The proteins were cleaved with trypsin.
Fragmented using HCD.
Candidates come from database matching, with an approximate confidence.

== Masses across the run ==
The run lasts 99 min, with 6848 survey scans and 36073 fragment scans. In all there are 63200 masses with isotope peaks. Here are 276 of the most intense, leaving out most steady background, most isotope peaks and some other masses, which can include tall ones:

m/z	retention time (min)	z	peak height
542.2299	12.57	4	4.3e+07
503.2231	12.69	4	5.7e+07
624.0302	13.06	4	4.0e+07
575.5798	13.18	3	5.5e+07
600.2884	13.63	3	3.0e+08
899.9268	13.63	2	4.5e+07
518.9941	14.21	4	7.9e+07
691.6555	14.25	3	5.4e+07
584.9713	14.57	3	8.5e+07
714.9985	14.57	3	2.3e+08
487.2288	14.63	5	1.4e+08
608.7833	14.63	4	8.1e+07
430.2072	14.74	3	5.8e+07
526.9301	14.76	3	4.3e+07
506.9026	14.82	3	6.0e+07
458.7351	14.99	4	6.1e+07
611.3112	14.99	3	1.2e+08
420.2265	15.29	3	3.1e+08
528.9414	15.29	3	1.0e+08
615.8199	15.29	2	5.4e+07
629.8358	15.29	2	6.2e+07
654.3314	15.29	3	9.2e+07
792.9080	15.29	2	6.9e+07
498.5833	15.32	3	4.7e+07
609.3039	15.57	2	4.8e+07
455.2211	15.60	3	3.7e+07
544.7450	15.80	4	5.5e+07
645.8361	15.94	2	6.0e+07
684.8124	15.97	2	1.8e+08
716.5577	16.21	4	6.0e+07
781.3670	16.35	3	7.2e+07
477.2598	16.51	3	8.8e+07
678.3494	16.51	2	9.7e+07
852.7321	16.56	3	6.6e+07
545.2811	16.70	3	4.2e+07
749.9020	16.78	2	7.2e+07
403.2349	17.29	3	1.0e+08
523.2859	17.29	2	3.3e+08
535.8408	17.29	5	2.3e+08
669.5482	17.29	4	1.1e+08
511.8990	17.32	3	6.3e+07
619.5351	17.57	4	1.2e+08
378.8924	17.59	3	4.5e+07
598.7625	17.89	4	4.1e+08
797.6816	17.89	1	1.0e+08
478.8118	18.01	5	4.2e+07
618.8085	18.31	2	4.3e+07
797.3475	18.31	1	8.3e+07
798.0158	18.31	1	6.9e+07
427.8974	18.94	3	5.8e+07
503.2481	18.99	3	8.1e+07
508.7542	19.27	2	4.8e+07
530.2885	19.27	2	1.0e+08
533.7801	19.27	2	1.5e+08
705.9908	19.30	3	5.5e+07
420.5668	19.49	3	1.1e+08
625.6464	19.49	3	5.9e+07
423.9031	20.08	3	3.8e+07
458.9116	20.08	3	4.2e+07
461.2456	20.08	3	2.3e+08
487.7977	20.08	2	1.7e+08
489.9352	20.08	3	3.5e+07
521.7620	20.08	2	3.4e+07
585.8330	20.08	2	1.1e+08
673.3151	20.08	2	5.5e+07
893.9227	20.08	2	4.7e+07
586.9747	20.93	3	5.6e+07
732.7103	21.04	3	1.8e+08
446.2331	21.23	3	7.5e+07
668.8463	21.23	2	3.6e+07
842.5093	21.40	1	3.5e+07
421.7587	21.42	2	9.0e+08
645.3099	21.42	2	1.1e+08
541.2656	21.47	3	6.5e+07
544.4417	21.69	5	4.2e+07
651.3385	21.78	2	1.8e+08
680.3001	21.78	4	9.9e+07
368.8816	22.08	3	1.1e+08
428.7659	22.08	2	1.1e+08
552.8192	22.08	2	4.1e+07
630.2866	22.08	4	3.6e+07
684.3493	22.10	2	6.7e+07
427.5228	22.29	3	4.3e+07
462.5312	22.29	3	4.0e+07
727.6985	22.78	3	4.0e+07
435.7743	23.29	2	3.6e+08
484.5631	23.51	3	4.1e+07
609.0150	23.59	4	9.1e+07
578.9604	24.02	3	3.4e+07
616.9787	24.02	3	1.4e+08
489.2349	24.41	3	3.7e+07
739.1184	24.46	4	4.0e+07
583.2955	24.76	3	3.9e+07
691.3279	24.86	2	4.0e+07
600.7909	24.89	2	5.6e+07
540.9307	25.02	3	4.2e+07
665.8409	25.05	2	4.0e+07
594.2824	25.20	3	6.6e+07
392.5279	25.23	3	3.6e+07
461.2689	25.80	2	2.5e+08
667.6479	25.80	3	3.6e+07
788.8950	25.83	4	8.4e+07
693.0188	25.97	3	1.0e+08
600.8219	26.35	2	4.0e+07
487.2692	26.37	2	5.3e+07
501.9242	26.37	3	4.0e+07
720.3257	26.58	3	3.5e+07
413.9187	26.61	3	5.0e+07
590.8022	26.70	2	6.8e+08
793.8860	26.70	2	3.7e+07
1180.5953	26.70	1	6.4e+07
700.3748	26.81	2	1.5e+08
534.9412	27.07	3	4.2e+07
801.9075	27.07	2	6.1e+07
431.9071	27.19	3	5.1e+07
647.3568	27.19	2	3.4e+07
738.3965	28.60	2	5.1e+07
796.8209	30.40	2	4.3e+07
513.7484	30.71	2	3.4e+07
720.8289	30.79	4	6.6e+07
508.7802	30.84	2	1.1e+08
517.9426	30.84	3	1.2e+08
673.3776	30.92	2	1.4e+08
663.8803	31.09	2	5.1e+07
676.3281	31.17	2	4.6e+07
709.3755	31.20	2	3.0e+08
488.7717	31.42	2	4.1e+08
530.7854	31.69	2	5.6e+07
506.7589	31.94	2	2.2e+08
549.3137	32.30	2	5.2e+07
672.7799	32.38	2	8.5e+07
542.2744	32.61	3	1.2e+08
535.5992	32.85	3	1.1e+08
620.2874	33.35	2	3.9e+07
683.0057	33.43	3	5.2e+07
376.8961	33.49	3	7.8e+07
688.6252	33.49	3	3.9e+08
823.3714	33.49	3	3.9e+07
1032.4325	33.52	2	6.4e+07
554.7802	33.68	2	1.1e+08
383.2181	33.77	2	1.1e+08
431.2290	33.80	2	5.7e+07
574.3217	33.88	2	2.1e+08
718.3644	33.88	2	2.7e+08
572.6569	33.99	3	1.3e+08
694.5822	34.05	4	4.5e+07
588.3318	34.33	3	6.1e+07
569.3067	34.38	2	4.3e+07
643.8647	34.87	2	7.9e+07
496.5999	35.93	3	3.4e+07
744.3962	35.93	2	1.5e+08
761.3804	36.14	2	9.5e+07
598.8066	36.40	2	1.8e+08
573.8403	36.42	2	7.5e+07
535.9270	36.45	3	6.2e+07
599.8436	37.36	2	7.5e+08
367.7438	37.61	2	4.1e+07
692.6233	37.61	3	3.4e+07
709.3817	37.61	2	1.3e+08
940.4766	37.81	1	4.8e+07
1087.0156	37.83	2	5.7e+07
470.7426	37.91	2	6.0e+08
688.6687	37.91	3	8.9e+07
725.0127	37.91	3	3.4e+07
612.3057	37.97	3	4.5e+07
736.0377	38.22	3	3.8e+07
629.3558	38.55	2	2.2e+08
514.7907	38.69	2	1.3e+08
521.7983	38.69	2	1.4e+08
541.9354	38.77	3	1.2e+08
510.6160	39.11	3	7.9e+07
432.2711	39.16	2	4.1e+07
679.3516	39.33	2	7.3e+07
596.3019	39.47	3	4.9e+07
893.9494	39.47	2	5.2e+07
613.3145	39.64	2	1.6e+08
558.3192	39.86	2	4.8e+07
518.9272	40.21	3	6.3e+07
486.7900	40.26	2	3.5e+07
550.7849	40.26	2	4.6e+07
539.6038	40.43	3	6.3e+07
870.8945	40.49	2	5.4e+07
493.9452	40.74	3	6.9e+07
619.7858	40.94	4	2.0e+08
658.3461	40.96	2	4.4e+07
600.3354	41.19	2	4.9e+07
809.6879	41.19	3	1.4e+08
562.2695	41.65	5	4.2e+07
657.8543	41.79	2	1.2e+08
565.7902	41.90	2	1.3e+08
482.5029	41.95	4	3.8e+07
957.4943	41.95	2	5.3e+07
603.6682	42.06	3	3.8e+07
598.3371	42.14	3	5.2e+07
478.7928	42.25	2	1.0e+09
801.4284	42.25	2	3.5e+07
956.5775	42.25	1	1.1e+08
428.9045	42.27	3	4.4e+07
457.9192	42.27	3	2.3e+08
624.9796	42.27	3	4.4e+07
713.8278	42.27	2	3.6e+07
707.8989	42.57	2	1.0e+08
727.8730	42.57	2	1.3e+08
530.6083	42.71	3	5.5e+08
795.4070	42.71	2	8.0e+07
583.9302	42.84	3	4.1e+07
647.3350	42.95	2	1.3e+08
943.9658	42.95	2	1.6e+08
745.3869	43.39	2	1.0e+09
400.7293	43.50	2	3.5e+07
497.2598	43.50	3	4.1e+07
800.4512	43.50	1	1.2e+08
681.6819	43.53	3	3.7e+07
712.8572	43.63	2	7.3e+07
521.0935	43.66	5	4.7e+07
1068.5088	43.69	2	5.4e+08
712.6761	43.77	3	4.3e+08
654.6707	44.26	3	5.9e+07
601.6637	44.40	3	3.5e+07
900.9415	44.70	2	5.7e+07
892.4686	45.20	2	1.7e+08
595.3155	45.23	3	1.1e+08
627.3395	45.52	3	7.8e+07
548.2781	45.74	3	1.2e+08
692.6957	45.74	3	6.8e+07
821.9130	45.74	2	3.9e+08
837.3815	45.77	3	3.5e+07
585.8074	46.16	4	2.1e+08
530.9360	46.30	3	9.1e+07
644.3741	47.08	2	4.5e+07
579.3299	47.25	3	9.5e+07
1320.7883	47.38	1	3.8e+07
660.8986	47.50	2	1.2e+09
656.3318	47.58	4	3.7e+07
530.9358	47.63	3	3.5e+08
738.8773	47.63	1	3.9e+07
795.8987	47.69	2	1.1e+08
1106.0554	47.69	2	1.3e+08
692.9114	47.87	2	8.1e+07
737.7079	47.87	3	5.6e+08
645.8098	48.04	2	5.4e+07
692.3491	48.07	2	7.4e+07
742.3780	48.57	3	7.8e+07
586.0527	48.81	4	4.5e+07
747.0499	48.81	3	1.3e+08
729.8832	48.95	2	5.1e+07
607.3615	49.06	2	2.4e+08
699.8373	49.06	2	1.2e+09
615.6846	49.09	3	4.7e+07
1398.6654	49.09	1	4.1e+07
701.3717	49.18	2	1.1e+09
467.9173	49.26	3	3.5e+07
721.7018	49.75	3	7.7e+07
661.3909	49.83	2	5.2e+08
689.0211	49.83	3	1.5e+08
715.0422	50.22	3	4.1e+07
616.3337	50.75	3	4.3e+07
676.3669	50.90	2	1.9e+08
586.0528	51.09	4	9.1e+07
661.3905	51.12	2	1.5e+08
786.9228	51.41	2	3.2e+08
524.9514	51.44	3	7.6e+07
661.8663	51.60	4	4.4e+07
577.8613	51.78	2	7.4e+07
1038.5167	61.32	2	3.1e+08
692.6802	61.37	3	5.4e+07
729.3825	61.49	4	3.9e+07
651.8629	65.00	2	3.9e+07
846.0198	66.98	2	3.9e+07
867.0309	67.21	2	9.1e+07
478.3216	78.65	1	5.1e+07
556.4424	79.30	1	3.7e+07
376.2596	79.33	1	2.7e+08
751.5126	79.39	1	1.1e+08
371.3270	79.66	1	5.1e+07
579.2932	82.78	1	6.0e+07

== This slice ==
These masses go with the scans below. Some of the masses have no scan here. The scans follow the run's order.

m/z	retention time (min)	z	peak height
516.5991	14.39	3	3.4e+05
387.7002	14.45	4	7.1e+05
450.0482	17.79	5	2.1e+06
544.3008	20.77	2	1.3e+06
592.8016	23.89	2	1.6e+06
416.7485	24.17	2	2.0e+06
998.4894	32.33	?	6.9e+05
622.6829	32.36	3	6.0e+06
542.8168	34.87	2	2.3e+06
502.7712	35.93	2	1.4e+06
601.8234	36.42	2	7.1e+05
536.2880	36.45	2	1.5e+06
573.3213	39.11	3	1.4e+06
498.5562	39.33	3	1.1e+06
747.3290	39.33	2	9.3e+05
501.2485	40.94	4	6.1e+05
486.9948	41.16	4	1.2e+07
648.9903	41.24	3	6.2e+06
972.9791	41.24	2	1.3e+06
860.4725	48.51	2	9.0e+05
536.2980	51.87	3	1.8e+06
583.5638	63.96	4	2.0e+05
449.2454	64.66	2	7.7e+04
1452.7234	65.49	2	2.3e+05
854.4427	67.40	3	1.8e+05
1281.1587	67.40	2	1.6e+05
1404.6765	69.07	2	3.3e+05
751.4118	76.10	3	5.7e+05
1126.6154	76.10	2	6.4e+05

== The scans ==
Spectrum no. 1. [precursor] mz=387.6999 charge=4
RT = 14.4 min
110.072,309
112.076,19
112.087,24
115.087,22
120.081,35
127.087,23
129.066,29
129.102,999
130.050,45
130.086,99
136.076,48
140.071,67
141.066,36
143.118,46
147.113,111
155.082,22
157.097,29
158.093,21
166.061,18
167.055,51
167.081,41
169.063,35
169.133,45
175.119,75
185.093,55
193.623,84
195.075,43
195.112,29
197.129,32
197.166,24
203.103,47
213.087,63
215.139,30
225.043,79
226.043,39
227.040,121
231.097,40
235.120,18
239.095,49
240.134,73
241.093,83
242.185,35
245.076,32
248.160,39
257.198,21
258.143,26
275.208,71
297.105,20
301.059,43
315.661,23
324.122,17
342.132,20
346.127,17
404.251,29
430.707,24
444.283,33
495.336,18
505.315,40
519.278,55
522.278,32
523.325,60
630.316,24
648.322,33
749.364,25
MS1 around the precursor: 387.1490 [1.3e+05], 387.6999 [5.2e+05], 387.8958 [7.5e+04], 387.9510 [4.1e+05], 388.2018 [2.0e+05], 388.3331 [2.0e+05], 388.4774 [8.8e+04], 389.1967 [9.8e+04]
Marked peaks: 147.113 -> y1, 275.208 -> y2, 404.251 -> y3, 519.278 -> y4, 648.322 -> y5, 749.364 -> y6, 129.102 -> y1-H2O, 130.086 -> y1-NH3, 257.198 -> y2-H2O, 193.623 -> y3-H2O^2+, 630.316 -> y5-H2O, 315.661 -> y5-H2O^2+, 430.707 -> y7-H2O^2+, 169.063 -> b2-H2O, 523.325 -> b5-H2O
Top hit: EGLKLEETEDEKK 0.99

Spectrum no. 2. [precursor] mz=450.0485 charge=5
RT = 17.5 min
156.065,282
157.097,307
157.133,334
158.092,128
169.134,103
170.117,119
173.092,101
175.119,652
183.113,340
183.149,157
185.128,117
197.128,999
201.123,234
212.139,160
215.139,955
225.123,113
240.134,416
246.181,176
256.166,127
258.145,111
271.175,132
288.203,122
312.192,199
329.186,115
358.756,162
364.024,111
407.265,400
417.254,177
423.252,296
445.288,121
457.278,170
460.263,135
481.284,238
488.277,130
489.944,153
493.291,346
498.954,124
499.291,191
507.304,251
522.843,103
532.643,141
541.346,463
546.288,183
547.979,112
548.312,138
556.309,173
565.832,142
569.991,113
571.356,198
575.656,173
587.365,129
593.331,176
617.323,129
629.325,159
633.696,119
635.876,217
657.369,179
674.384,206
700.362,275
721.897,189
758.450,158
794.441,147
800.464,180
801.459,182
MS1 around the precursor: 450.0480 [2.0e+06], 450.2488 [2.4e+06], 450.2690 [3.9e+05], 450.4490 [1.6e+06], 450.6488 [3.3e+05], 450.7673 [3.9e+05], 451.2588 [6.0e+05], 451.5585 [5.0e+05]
Marked peaks: -
Top hit: unidentified

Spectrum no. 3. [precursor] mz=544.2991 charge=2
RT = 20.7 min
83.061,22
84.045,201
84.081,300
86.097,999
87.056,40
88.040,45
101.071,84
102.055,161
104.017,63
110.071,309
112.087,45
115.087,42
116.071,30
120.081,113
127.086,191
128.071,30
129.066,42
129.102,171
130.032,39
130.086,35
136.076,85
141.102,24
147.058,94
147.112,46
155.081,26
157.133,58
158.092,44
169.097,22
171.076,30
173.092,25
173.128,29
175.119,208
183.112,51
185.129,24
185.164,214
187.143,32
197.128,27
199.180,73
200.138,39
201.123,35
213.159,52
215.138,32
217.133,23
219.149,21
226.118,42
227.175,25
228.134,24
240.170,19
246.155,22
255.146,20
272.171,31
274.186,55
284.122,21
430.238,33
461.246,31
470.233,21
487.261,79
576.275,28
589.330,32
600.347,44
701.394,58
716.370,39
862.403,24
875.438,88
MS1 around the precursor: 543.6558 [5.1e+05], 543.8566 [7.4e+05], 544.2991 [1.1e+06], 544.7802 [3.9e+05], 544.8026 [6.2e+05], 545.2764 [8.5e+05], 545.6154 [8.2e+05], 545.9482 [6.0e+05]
Marked peaks: 175.119 -> y1, 430.238 -> y4, 487.261 -> y5, 600.347 -> y6, 701.394 -> y7, 875.438 -> y8, 213.159 -> b2, 158.092 -> y1-NH3, 470.233 -> y5-NH3, 185.164 -> a2, 226.118 -> int GPA, 86.097 -> imm L/I, 112.087 -> imm R-NH3
Top hit: IVC[Propionamide]TLGPASR 0.90

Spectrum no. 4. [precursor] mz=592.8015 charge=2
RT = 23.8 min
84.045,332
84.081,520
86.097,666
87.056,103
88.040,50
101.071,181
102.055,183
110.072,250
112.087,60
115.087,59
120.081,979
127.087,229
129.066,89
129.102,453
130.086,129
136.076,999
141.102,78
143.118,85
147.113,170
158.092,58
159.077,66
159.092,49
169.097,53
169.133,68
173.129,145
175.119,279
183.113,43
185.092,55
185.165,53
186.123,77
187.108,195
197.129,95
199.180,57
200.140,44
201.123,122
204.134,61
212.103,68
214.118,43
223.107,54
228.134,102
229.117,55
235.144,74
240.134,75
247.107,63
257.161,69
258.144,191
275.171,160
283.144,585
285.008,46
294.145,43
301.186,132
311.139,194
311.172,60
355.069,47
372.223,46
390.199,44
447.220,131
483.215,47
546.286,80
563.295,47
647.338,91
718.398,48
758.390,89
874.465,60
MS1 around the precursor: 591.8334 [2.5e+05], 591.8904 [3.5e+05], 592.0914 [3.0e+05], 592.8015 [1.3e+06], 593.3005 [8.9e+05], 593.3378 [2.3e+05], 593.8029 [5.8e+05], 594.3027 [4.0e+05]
Marked peaks: 147.113 -> y1, 275.171 -> y2, 390.199 -> y3, 447.220 -> y4, 546.286 -> y5, 647.338 -> y6, 874.465 -> y8, 311.139 -> b2, 129.102 -> y1-H2O, 130.086 -> y1-NH3, 257.161 -> y2-H2O, 258.144 -> y2-NH3, 283.144 -> a2, 84.045 -> imm Q-NH3, 84.081 -> imm K-NH3, 88.040 -> imm D, 101.071 -> imm Q, 120.081 -> imm F, 136.076 -> imm Y
Top hit: FYVQTVGDQK 0.99

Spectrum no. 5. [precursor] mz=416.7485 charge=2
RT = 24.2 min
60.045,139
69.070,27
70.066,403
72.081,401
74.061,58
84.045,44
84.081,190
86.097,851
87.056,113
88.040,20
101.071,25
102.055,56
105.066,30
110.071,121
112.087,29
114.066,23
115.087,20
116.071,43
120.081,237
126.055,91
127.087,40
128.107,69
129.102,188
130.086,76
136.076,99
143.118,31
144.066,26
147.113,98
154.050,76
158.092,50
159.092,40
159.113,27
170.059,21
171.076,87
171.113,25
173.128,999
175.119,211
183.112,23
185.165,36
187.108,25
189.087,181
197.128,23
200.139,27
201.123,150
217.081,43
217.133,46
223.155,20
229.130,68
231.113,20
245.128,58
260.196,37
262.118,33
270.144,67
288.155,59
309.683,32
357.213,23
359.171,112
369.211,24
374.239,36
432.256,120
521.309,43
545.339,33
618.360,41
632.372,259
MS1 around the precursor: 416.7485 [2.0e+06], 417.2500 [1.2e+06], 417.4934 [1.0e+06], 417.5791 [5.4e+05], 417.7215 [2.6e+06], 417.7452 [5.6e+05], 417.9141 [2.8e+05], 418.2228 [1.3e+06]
Marked peaks: 147.113 -> y1, 260.196 -> y2, 545.339 -> y4, 632.372 -> y5, 201.123 -> b2, 288.155 -> b3, 129.102 -> y1-H2O, 130.086 -> y1-NH3, 183.112 -> b2-H2O, 270.144 -> b3-H2O, 74.061 -> a1, 173.128 -> a2, 159.113 -> int VS-CO, 187.108 -> int VS, 189.087 -> int SE-CO, 217.081 -> int SE, 60.045 -> imm S, 72.081 -> imm V, 84.045 -> imm E-H2O, 84.081 -> imm K-NH3, 86.097 -> imm L/I, 102.055 -> imm E, 112.087 -> imm R-NH3
Top hit: TVSERIK 0.35; SISISVAR 0.15; something unlisted 0.50

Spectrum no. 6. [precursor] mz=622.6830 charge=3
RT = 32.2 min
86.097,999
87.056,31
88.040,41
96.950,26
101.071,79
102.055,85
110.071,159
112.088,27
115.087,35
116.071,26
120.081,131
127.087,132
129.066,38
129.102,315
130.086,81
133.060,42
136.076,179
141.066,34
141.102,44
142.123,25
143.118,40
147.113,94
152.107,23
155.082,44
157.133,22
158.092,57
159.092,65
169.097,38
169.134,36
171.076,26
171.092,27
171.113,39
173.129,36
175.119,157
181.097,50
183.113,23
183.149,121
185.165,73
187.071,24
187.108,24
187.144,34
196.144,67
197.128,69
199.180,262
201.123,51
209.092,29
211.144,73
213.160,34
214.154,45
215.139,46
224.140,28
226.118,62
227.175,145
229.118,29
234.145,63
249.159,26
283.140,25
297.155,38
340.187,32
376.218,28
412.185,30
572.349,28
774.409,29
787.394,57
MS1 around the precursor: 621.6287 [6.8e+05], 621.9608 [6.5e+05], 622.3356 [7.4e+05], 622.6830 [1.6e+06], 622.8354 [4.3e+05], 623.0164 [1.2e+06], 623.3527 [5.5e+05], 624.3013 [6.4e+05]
Marked peaks: 147.113 -> y1, 234.145 -> y2, 376.218 -> y4, 787.394 -> y8, 227.175 -> b2, 129.102 -> y1-H2O, 130.086 -> y1-NH3, 199.180 -> a2, 297.155 -> int PAQ, 340.187 -> int PLE, 412.185 -> int PAQD, 86.097 -> imm L/I, 87.056 -> imm N, 88.040 -> imm D, 101.071 -> imm Q, 102.055 -> imm E
Top hit: LLLTPLEGNKPAQDAASK 0.90

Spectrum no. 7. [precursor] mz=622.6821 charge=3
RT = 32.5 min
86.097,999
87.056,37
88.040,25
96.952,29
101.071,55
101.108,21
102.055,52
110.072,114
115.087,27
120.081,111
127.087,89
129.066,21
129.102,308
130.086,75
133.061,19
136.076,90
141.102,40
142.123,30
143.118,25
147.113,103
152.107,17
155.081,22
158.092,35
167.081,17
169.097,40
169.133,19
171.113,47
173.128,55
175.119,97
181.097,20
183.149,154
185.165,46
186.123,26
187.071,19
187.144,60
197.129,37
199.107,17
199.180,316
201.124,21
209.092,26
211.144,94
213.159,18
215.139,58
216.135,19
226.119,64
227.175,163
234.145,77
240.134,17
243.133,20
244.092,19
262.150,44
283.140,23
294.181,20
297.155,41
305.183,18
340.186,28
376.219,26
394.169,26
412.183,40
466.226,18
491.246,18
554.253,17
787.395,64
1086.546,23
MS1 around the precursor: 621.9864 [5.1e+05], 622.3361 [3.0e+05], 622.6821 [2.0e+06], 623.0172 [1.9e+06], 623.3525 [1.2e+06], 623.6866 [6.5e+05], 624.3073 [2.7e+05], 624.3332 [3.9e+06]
Same precursor as scan 6 and at about the same time. The peaks in common include that scan's b2, y1, y2, y4 and y8.
Marked peaks: 147.113 -> y1, 234.145 -> y2, 305.183 -> y3, 376.219 -> y4, 491.246 -> y5, 787.395 -> y8, 1086.546 -> y11, 227.175 -> b2, 129.102 -> y1-H2O, 130.086 -> y1-NH3, 216.135 -> y2-H2O, 199.180 -> a2, 141.102 -> int PA-CO, 169.097 -> int PA, 171.113 -> int TP-CO, 181.097 -> int TP-H2O, 183.149 -> int PL-CO, 187.071 -> int EG, 187.144 -> int LT-CO, 197.129 -> int LT-H2O, 199.107 -> int TP, 211.144 -> int PL, 215.139 -> int LT, 243.133 -> int LE, 244.092 -> int QD, 297.155 -> int PAQ, 340.186 -> int PLE, 412.183 -> int PAQD, 554.253 -> int PAQDAA, 86.097 -> imm L/I, 87.056 -> imm N, 88.040 -> imm D, 101.071 -> imm Q, 101.108 -> imm K, 102.055 -> imm E
Top hit: LLLTPLEGNKPAQDAASK 0.90

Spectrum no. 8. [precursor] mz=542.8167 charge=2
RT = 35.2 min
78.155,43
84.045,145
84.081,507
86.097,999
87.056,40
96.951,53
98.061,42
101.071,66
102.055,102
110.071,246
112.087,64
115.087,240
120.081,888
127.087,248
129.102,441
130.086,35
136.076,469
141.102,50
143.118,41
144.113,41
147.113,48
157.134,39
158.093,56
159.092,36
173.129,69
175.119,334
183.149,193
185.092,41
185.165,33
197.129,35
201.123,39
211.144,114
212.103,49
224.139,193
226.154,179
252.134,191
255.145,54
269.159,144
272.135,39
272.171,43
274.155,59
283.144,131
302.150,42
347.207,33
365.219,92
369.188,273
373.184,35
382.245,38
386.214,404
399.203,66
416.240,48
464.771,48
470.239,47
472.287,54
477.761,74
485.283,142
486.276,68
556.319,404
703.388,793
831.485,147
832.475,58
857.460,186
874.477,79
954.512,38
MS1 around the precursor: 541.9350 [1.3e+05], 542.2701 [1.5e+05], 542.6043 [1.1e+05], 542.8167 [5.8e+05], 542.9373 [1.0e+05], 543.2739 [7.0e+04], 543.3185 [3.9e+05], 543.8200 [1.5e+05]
Marked peaks: 175.119 -> y1, 386.214 -> y3, 485.283 -> y4, 556.319 -> y5, 703.388 -> y6, 486.276 -> y8^2+, 211.144 -> b2, 382.245 -> b3, 158.093 -> y1-NH3, 272.135 -> y2-NH3, 369.188 -> y3-NH3, 857.460 -> y7-NH3, 954.512 -> y8-NH3, 477.761 -> y8-NH3^2+, 365.219 -> b3-NH3, 183.149 -> a2, 197.129 -> int VP, 212.103 -> int PN, 269.159 -> int PK[Carbamyl], 86.097 -> imm L/I, 87.056 -> imm N, 112.087 -> imm R-NH3, 120.081 -> imm F
Top hit: LPK[Carbamyl]FAVPNR 0.90

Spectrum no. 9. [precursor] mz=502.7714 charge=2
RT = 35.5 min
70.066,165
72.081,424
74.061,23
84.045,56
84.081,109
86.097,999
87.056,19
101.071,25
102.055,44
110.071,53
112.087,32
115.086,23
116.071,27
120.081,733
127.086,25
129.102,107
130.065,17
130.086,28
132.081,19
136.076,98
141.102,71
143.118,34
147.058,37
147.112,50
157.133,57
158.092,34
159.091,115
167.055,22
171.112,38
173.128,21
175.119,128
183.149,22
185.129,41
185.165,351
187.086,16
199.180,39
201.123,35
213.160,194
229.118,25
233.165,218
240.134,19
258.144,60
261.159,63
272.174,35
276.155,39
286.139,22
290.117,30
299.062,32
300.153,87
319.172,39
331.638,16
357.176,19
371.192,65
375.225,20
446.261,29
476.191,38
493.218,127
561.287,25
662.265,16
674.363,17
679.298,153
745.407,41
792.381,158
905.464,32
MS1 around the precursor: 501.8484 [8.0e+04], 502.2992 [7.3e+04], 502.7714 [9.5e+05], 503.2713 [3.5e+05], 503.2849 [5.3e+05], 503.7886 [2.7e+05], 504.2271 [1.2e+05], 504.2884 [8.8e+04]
Marked peaks: 175.119 -> y1, 319.172 -> y3, 493.218 -> y4, 679.298 -> y5, 792.381 -> y6, 905.464 -> y7, 213.160 -> b2, 158.092 -> y1-NH3, 476.191 -> y4-NH3, 662.265 -> y5-NH3, 331.638 -> y5-NH3^2+, 185.165 -> a2, 72.081 -> imm V, 86.097 -> imm L/I, 112.087 -> imm R-NH3, 159.091 -> imm W
Top hit: VLLWC[Propionamide]GSR 0.90

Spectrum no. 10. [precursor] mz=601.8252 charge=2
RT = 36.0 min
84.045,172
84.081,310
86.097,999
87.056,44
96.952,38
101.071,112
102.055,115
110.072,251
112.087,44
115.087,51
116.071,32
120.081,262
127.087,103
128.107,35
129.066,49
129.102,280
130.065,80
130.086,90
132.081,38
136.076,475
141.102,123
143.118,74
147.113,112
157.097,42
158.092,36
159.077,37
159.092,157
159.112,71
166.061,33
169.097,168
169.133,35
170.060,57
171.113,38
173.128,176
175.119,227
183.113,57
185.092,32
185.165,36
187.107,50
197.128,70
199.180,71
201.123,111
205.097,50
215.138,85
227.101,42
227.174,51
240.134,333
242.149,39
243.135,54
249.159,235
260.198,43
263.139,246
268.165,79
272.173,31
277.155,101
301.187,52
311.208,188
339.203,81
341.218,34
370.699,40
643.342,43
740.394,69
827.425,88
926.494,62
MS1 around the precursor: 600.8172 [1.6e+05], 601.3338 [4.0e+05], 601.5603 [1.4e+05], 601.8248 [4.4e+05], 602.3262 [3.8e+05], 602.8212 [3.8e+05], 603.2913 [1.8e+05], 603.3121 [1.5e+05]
Marked peaks: 175.119 -> y1, 643.342 -> y5, 740.394 -> y6, 370.699 -> y6^2+, 827.425 -> y7, 926.494 -> y8, 277.155 -> b2, 158.092 -> y1-NH3, 249.159 -> a2, 84.045 -> imm E-H2O, 86.097 -> imm L/I, 102.055 -> imm E, 112.087 -> imm R-NH3, 136.076 -> imm Y
Top hit: YLVSPPEIER 0.75; something unlisted 0.25

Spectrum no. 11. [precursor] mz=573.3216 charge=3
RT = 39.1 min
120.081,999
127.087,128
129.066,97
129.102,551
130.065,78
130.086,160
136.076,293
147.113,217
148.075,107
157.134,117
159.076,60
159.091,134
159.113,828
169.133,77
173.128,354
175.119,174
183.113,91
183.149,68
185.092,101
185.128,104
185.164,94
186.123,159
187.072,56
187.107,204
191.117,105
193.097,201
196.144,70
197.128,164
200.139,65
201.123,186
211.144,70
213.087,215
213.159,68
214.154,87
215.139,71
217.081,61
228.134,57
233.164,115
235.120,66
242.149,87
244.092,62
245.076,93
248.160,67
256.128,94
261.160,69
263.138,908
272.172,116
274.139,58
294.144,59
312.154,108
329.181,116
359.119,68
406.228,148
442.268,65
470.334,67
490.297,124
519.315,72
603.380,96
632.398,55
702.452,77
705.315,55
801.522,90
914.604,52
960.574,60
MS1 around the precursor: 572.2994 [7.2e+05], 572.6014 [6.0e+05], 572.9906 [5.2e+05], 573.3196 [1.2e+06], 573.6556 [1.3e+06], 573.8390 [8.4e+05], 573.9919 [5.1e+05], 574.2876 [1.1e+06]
Marked peaks: 147.113 -> y1, 490.297 -> y5, 603.380 -> y6, 702.452 -> y7, 801.522 -> y8, 914.604 -> y9, 129.102 -> y1-H2O, 130.086 -> y1-NH3, 191.117 -> a2, 120.081 -> imm F
Top hit: FADENVQIVVLGTGKK 0.90

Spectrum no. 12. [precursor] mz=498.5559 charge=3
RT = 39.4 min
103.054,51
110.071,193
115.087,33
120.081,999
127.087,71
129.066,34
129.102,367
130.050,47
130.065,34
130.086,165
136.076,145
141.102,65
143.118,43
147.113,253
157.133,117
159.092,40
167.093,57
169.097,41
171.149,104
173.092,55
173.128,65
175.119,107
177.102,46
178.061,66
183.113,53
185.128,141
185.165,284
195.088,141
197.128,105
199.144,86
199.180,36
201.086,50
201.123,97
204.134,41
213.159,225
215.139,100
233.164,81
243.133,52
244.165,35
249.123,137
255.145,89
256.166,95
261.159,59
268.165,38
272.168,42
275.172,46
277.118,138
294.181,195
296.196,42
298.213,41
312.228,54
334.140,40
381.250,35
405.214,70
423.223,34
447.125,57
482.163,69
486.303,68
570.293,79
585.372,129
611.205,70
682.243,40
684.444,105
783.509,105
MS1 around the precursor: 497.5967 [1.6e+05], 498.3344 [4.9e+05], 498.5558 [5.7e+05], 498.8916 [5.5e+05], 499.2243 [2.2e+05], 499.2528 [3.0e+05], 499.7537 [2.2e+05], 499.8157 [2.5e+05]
Marked peaks: 147.113 -> y1, 294.181 -> y2, 423.223 -> y3, 570.293 -> y4, 195.088 -> b2, 482.163 -> b5, 611.205 -> b6, 682.243 -> b7, 129.102 -> y1-H2O, 130.086 -> y1-NH3, 405.214 -> y3-H2O, 167.093 -> a2, 110.071 -> imm H, 120.081 -> imm F
Top hit: GHGDDEAELFEFK 0.99

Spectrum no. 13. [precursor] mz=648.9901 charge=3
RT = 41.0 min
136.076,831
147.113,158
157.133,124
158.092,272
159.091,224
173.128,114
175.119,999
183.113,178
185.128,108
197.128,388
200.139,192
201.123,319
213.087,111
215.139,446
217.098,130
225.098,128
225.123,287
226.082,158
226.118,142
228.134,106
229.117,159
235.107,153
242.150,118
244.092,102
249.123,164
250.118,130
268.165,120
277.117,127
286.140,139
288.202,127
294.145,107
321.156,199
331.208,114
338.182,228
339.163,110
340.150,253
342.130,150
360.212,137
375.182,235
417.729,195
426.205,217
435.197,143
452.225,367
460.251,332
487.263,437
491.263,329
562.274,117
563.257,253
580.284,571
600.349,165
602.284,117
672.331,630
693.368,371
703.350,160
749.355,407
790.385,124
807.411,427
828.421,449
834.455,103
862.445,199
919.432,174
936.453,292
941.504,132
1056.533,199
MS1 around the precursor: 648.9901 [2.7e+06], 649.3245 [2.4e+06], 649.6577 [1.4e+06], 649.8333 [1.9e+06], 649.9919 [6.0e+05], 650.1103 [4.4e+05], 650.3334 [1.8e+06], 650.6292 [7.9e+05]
Marked peaks: 175.119 -> y1, 338.182 -> y2, 452.225 -> y3, 580.284 -> y4, 693.368 -> y5, 807.411 -> y6, 936.453 -> y7, 749.355 -> b6, 375.182 -> b6^2+, 862.445 -> b7, 158.092 -> y1-NH3, 321.156 -> y2-NH3, 435.197 -> y3-NH3, 562.274 -> y4-H2O, 563.257 -> y4-NH3, 790.385 -> y6-NH3, 919.432 -> y7-NH3, 235.107 -> a2, 200.139 -> int NL-CO, 201.123 -> int DL-CO, 226.082 -> int EN-H2O, 228.134 -> int NL, 229.117 -> int DL, 242.150 -> int LQ, 244.092 -> int EN, 249.123 -> int FE-CO, 277.117 -> int FE, 487.263 -> int DKRS, 136.076 -> imm Y
Top hit: FDKRSDLFENLQNYR 0.99
Likely co-fragmented peptide: EIDIGVPDEVGR/2 at m/z 649.83, with 331.208 -> y3, 460.251 -> y4, 672.331 -> y6, 828.421 -> y8, 941.504 -> y9, 1056.533 -> y10

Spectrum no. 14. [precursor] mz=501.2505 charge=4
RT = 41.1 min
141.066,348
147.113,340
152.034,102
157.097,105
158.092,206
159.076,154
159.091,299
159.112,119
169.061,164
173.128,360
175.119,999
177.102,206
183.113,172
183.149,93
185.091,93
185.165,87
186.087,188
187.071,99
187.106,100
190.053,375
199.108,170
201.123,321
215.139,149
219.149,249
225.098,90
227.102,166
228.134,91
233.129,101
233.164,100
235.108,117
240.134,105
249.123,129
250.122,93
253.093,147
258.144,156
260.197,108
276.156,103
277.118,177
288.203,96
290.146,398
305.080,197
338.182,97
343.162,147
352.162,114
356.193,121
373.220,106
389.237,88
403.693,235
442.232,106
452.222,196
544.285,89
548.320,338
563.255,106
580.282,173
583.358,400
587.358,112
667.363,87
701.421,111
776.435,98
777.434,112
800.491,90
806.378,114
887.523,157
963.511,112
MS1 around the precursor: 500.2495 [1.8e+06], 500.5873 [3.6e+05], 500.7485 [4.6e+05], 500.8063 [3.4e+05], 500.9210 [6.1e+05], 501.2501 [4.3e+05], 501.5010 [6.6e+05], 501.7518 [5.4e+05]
Marked peaks: 175.119 -> y1, 338.182 -> y2, 452.222 -> y3, 580.282 -> y4, 806.378 -> b6, 403.693 -> b6^2+, 158.092 -> y1-NH3, 563.255 -> y4-NH3, 177.102 -> a1, 356.193 -> int NLQ
Top hit: [Carbamidomethyl]-FDKRSDLFENLQNYR 0.25; FDK[Carbamidomethyl]RSDLFENLQNYR 0.10; something unlisted 0.65

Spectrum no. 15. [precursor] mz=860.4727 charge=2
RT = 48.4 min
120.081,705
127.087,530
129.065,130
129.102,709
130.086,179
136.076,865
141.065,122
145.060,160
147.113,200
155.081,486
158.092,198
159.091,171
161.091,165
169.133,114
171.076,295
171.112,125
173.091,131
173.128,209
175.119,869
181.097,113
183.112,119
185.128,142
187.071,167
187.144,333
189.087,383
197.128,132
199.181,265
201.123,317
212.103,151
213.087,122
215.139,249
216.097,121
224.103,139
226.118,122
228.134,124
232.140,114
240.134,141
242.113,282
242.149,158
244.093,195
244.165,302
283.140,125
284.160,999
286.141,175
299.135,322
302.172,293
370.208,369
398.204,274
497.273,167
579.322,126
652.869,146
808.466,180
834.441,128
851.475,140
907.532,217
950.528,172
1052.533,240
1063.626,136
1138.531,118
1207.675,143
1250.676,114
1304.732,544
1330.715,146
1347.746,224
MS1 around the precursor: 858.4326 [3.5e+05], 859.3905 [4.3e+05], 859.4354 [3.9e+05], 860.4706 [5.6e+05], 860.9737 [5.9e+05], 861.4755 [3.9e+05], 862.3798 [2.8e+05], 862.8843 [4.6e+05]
Marked peaks: -
Top hit: none found

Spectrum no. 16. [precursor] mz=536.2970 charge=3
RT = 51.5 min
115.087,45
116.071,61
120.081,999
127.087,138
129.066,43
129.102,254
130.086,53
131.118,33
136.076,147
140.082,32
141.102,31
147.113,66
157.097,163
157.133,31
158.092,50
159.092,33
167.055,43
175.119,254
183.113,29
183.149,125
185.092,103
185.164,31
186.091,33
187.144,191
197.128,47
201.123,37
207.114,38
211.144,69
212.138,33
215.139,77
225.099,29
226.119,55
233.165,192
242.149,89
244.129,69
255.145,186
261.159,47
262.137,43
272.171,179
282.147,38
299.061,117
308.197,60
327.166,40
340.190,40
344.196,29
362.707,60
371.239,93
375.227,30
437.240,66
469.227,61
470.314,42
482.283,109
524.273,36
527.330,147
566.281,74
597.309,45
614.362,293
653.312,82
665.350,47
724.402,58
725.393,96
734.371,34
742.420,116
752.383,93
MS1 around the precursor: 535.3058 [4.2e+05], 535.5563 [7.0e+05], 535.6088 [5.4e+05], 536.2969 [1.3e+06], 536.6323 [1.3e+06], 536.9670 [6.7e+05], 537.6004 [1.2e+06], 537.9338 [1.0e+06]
Marked peaks: -
Top hit: no peptide assigned

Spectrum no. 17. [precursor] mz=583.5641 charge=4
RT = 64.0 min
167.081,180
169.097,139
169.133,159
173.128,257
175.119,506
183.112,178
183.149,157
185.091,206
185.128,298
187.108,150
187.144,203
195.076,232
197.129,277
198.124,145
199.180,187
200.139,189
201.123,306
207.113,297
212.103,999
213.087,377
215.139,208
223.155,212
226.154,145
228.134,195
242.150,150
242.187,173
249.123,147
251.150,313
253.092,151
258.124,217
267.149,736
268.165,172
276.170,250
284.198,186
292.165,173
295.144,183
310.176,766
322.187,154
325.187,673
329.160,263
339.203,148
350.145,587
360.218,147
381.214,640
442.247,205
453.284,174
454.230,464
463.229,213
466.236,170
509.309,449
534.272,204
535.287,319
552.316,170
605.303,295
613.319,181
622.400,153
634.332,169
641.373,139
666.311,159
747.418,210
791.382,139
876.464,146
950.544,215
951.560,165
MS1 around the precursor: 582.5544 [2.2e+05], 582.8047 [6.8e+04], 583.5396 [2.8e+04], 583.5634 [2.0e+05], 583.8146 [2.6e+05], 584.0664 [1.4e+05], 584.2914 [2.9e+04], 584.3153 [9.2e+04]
Marked peaks: -
Top hit: none found

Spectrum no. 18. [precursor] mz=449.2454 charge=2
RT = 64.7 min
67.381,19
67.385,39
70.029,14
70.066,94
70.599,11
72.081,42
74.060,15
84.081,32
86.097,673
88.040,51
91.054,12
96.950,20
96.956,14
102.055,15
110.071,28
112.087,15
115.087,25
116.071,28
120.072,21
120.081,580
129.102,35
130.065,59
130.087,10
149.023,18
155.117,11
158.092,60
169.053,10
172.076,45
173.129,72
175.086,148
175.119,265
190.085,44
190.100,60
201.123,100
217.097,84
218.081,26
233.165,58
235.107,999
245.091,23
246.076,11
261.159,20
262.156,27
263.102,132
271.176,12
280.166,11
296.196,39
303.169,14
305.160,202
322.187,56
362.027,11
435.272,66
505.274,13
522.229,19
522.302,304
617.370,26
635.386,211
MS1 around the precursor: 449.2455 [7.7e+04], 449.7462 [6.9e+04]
Marked peaks: 175.119 -> y1, 322.187 -> y2, 435.272 -> y3, 522.302 -> y4, 635.386 -> y5, 263.102 -> b2, 158.092 -> y1-NH3, 305.160 -> y2-NH3, 505.274 -> y4-NH3, 617.370 -> y5-H2O, 245.091 -> b2-H2O, 88.040 -> a1, 235.107 -> a2, 173.129 -> int LS-CO, 201.123 -> int LS, 233.165 -> int FL-CO, 261.159 -> int FL, 86.097 -> imm L/I, 112.087 -> imm R-NH3, 120.081 -> imm F
Top hit: DFLSIFR 0.98

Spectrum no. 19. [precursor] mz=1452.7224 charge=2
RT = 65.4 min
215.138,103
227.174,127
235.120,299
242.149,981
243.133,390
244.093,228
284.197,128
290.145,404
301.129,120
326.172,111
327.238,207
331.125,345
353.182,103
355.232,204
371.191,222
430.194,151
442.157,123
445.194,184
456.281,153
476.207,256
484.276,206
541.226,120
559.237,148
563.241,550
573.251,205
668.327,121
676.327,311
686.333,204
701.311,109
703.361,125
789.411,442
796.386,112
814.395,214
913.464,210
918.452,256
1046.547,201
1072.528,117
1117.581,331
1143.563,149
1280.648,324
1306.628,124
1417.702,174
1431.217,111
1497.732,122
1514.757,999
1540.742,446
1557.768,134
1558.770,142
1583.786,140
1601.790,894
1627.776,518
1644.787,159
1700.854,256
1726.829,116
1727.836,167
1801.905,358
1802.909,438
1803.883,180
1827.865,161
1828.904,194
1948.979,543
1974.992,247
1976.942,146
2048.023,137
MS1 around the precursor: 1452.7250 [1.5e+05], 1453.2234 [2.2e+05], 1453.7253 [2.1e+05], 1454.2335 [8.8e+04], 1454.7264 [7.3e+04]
Marked peaks: -
Top hit: unassigned

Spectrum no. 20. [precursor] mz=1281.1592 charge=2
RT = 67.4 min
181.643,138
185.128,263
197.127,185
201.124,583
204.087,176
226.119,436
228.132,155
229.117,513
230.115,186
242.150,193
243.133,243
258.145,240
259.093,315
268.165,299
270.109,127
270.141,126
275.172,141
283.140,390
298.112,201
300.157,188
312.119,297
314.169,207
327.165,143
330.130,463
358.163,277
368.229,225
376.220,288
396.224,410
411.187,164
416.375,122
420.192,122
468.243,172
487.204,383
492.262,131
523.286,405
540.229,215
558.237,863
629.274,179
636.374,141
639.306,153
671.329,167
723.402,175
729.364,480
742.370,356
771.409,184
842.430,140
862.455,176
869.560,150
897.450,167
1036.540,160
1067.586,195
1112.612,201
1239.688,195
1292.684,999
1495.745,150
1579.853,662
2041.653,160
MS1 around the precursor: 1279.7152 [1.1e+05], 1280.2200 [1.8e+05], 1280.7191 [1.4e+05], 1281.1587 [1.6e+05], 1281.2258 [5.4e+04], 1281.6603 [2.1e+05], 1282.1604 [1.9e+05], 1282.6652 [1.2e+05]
Marked peaks: 275.172 -> y2, 376.220 -> y3, 523.286 -> y4, 636.374 -> y5, 723.402 -> y6, 897.450 -> y8, 1067.586 -> y10, 1292.684 -> y12, 229.117 -> b2, 358.163 -> b3, 487.204 -> b4, 558.237 -> b5, 671.329 -> b6, 742.370 -> b7, 258.145 -> y2-NH3, 540.229 -> b5-H2O, 201.124 -> a2, 185.128 -> int AI, 197.127 -> int VP, 226.119 -> int PQ, 230.115 -> int TQ, 243.133 -> int LE, 259.093 -> int EE, 283.140 -> int PQG, 312.119 -> int EEA-H2O, 314.169 -> int EAI, 330.130 -> int EEA, 396.224 -> int PQGL
Top hit: DLEEAIALNNSVPQGLSSSIFTQK 0.99

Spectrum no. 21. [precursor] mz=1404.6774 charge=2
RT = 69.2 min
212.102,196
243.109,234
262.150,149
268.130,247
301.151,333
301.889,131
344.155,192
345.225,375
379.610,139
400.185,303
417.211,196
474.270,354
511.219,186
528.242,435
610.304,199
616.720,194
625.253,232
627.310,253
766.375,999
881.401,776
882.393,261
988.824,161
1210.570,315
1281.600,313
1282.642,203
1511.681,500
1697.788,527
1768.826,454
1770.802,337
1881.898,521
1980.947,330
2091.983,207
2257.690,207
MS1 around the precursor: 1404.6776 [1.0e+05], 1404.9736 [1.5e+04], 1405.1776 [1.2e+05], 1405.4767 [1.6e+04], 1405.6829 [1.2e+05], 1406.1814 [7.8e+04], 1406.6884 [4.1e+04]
Marked peaks: 345.225 -> y3, 474.270 -> y4, 766.375 -> y6, 881.401 -> y7, 1210.570 -> y10, 1281.600 -> y11, 1511.681 -> y13, 1697.788 -> y15, 1768.826 -> y16, 1881.898 -> y17, 301.151 -> b3, 212.102 -> int NP, 243.109 -> int NQ, 344.155 -> int TNQ, 400.185 -> int NPST, 528.242 -> int PSTNQ, 627.310 -> int PSTNQV
Top hit: SVNPSTNQVIASVTEATLDDYEEGLR 0.90

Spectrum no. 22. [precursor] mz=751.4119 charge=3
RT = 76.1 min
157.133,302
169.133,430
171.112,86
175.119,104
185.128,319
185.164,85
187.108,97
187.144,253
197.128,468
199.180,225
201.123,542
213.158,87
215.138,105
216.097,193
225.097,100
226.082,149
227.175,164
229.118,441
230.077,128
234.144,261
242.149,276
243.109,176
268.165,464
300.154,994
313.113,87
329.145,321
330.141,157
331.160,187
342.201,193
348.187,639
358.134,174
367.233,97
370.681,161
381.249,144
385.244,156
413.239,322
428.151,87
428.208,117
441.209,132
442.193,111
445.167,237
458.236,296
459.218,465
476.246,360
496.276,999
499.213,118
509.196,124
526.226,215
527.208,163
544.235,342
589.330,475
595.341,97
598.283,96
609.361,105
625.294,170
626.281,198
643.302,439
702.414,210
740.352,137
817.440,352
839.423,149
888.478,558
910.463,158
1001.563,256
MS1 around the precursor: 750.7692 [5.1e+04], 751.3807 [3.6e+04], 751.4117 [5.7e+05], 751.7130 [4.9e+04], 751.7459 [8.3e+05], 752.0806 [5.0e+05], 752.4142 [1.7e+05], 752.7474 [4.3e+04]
Marked peaks: 234.144 -> y2, 348.187 -> y3, 476.246 -> y4, 589.330 -> y5, 702.414 -> y6, 817.440 -> y7, 888.478 -> y8, 1001.563 -> y9, 187.108 -> b2, 544.235 -> b5, 643.302 -> b6, 740.352 -> b7, 839.423 -> b8, 910.463 -> b9, 331.160 -> y3-NH3, 458.236 -> y4-H2O, 459.218 -> y4-NH3, 526.226 -> b5-H2O, 527.208 -> b5-NH3, 625.294 -> b6-H2O, 626.281 -> b6-NH3, 268.165 -> int PVA, 300.154 -> int ALD, 329.145 -> int NDV, 330.141 -> int SQN, 342.201 -> int LDI, 358.134 -> int QND, 367.233 -> int VPVA, 381.249 -> int PVAL, 413.239 -> int ALDI, 445.167 -> int SQND, 496.276 -> int PVALD, 609.361 -> int PVALDI
Top hit: VSQNDVPVALDILADILQNSK 0.99

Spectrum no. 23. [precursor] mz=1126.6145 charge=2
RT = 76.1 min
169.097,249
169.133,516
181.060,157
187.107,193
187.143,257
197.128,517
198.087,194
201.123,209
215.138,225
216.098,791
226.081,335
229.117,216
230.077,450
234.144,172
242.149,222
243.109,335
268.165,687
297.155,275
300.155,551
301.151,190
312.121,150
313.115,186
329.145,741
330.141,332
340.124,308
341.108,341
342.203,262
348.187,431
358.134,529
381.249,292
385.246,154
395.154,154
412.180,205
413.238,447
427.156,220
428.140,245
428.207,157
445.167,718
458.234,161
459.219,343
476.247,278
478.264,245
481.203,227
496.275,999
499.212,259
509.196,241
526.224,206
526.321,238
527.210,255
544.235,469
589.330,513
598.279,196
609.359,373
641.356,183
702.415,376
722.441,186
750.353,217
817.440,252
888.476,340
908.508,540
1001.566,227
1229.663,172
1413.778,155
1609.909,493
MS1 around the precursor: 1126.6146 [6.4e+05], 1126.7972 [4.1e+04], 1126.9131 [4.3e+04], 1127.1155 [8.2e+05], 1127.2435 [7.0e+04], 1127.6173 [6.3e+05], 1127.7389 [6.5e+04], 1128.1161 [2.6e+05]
Same neutral mass as scan 22, in a different charge state and at about the same time. Recurring here: scan 22's y2, y3, y4, y5, y6, y7, y8 and y9.
Marked peaks: 234.144 -> y2, 348.187 -> y3, 476.247 -> y4, 589.330 -> y5, 702.415 -> y6, 817.440 -> y7, 888.476 -> y8, 1001.566 -> y9, 1229.663 -> y11, 1413.778 -> y13, 1609.909 -> y15, 187.107 -> b2, 544.235 -> b5, 458.234 -> y4-H2O, 459.219 -> y4-NH3, 169.097 -> b2-H2O, 297.155 -> b3-H2O, 412.180 -> b4-NH3, 526.224 -> b5-H2O, 527.210 -> b5-NH3, 268.165 -> int PVA, 300.155 -> int ALD, 329.145 -> int NDV, 330.141 -> int SQN, 342.203 -> int LDI, 358.134 -> int QND, 381.249 -> int PVAL, 413.238 -> int ALDI, 445.167 -> int SQND, 496.275 -> int PVALD, 609.359 -> int PVALDI
Top hit: VSQNDVPVALDILADILQNSK 0.99

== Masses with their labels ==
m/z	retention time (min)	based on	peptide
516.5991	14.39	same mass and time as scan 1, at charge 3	EGLKLEETEDEKK
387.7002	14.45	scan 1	EGLKLEETEDEKK
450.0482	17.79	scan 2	no label
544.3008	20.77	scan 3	IVC[Propionamide]TLGPASR
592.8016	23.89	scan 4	FYVQTVGDQK
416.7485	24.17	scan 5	TVSERIK (only a guess)
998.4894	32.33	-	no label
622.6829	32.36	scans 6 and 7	LLLTPLEGNKPAQDAASK
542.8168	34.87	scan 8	LPK[Carbamyl]FAVPNR
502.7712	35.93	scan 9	VLLWC[Propionamide]GSR
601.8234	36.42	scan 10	YLVSPPEIER (uncertain)
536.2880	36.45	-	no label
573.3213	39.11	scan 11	FADENVQIVVLGTGKK
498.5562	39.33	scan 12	GHGDDEAELFEFK
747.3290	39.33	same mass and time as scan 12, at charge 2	GHGDDEAELFEFK
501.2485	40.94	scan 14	[Carbamidomethyl]-FDKRSDLFENLQNYR (only a guess)
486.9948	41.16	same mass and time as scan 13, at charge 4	FDKRSDLFENLQNYR
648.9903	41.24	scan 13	FDKRSDLFENLQNYR
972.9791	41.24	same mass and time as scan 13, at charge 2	FDKRSDLFENLQNYR
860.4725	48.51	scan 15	no label
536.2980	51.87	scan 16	no label
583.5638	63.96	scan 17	no label
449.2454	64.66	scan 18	DFLSIFR
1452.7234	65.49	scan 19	no label
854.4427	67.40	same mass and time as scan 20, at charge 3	DLEEAIALNNSVPQGLSSSIFTQK
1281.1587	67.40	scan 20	DLEEAIALNNSVPQGLSSSIFTQK
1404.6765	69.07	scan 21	SVNPSTNQVIASVTEATLDDYEEGLR
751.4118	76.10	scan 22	VSQNDVPVALDILADILQNSK
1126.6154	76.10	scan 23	VSQNDVPVALDILADILQNSK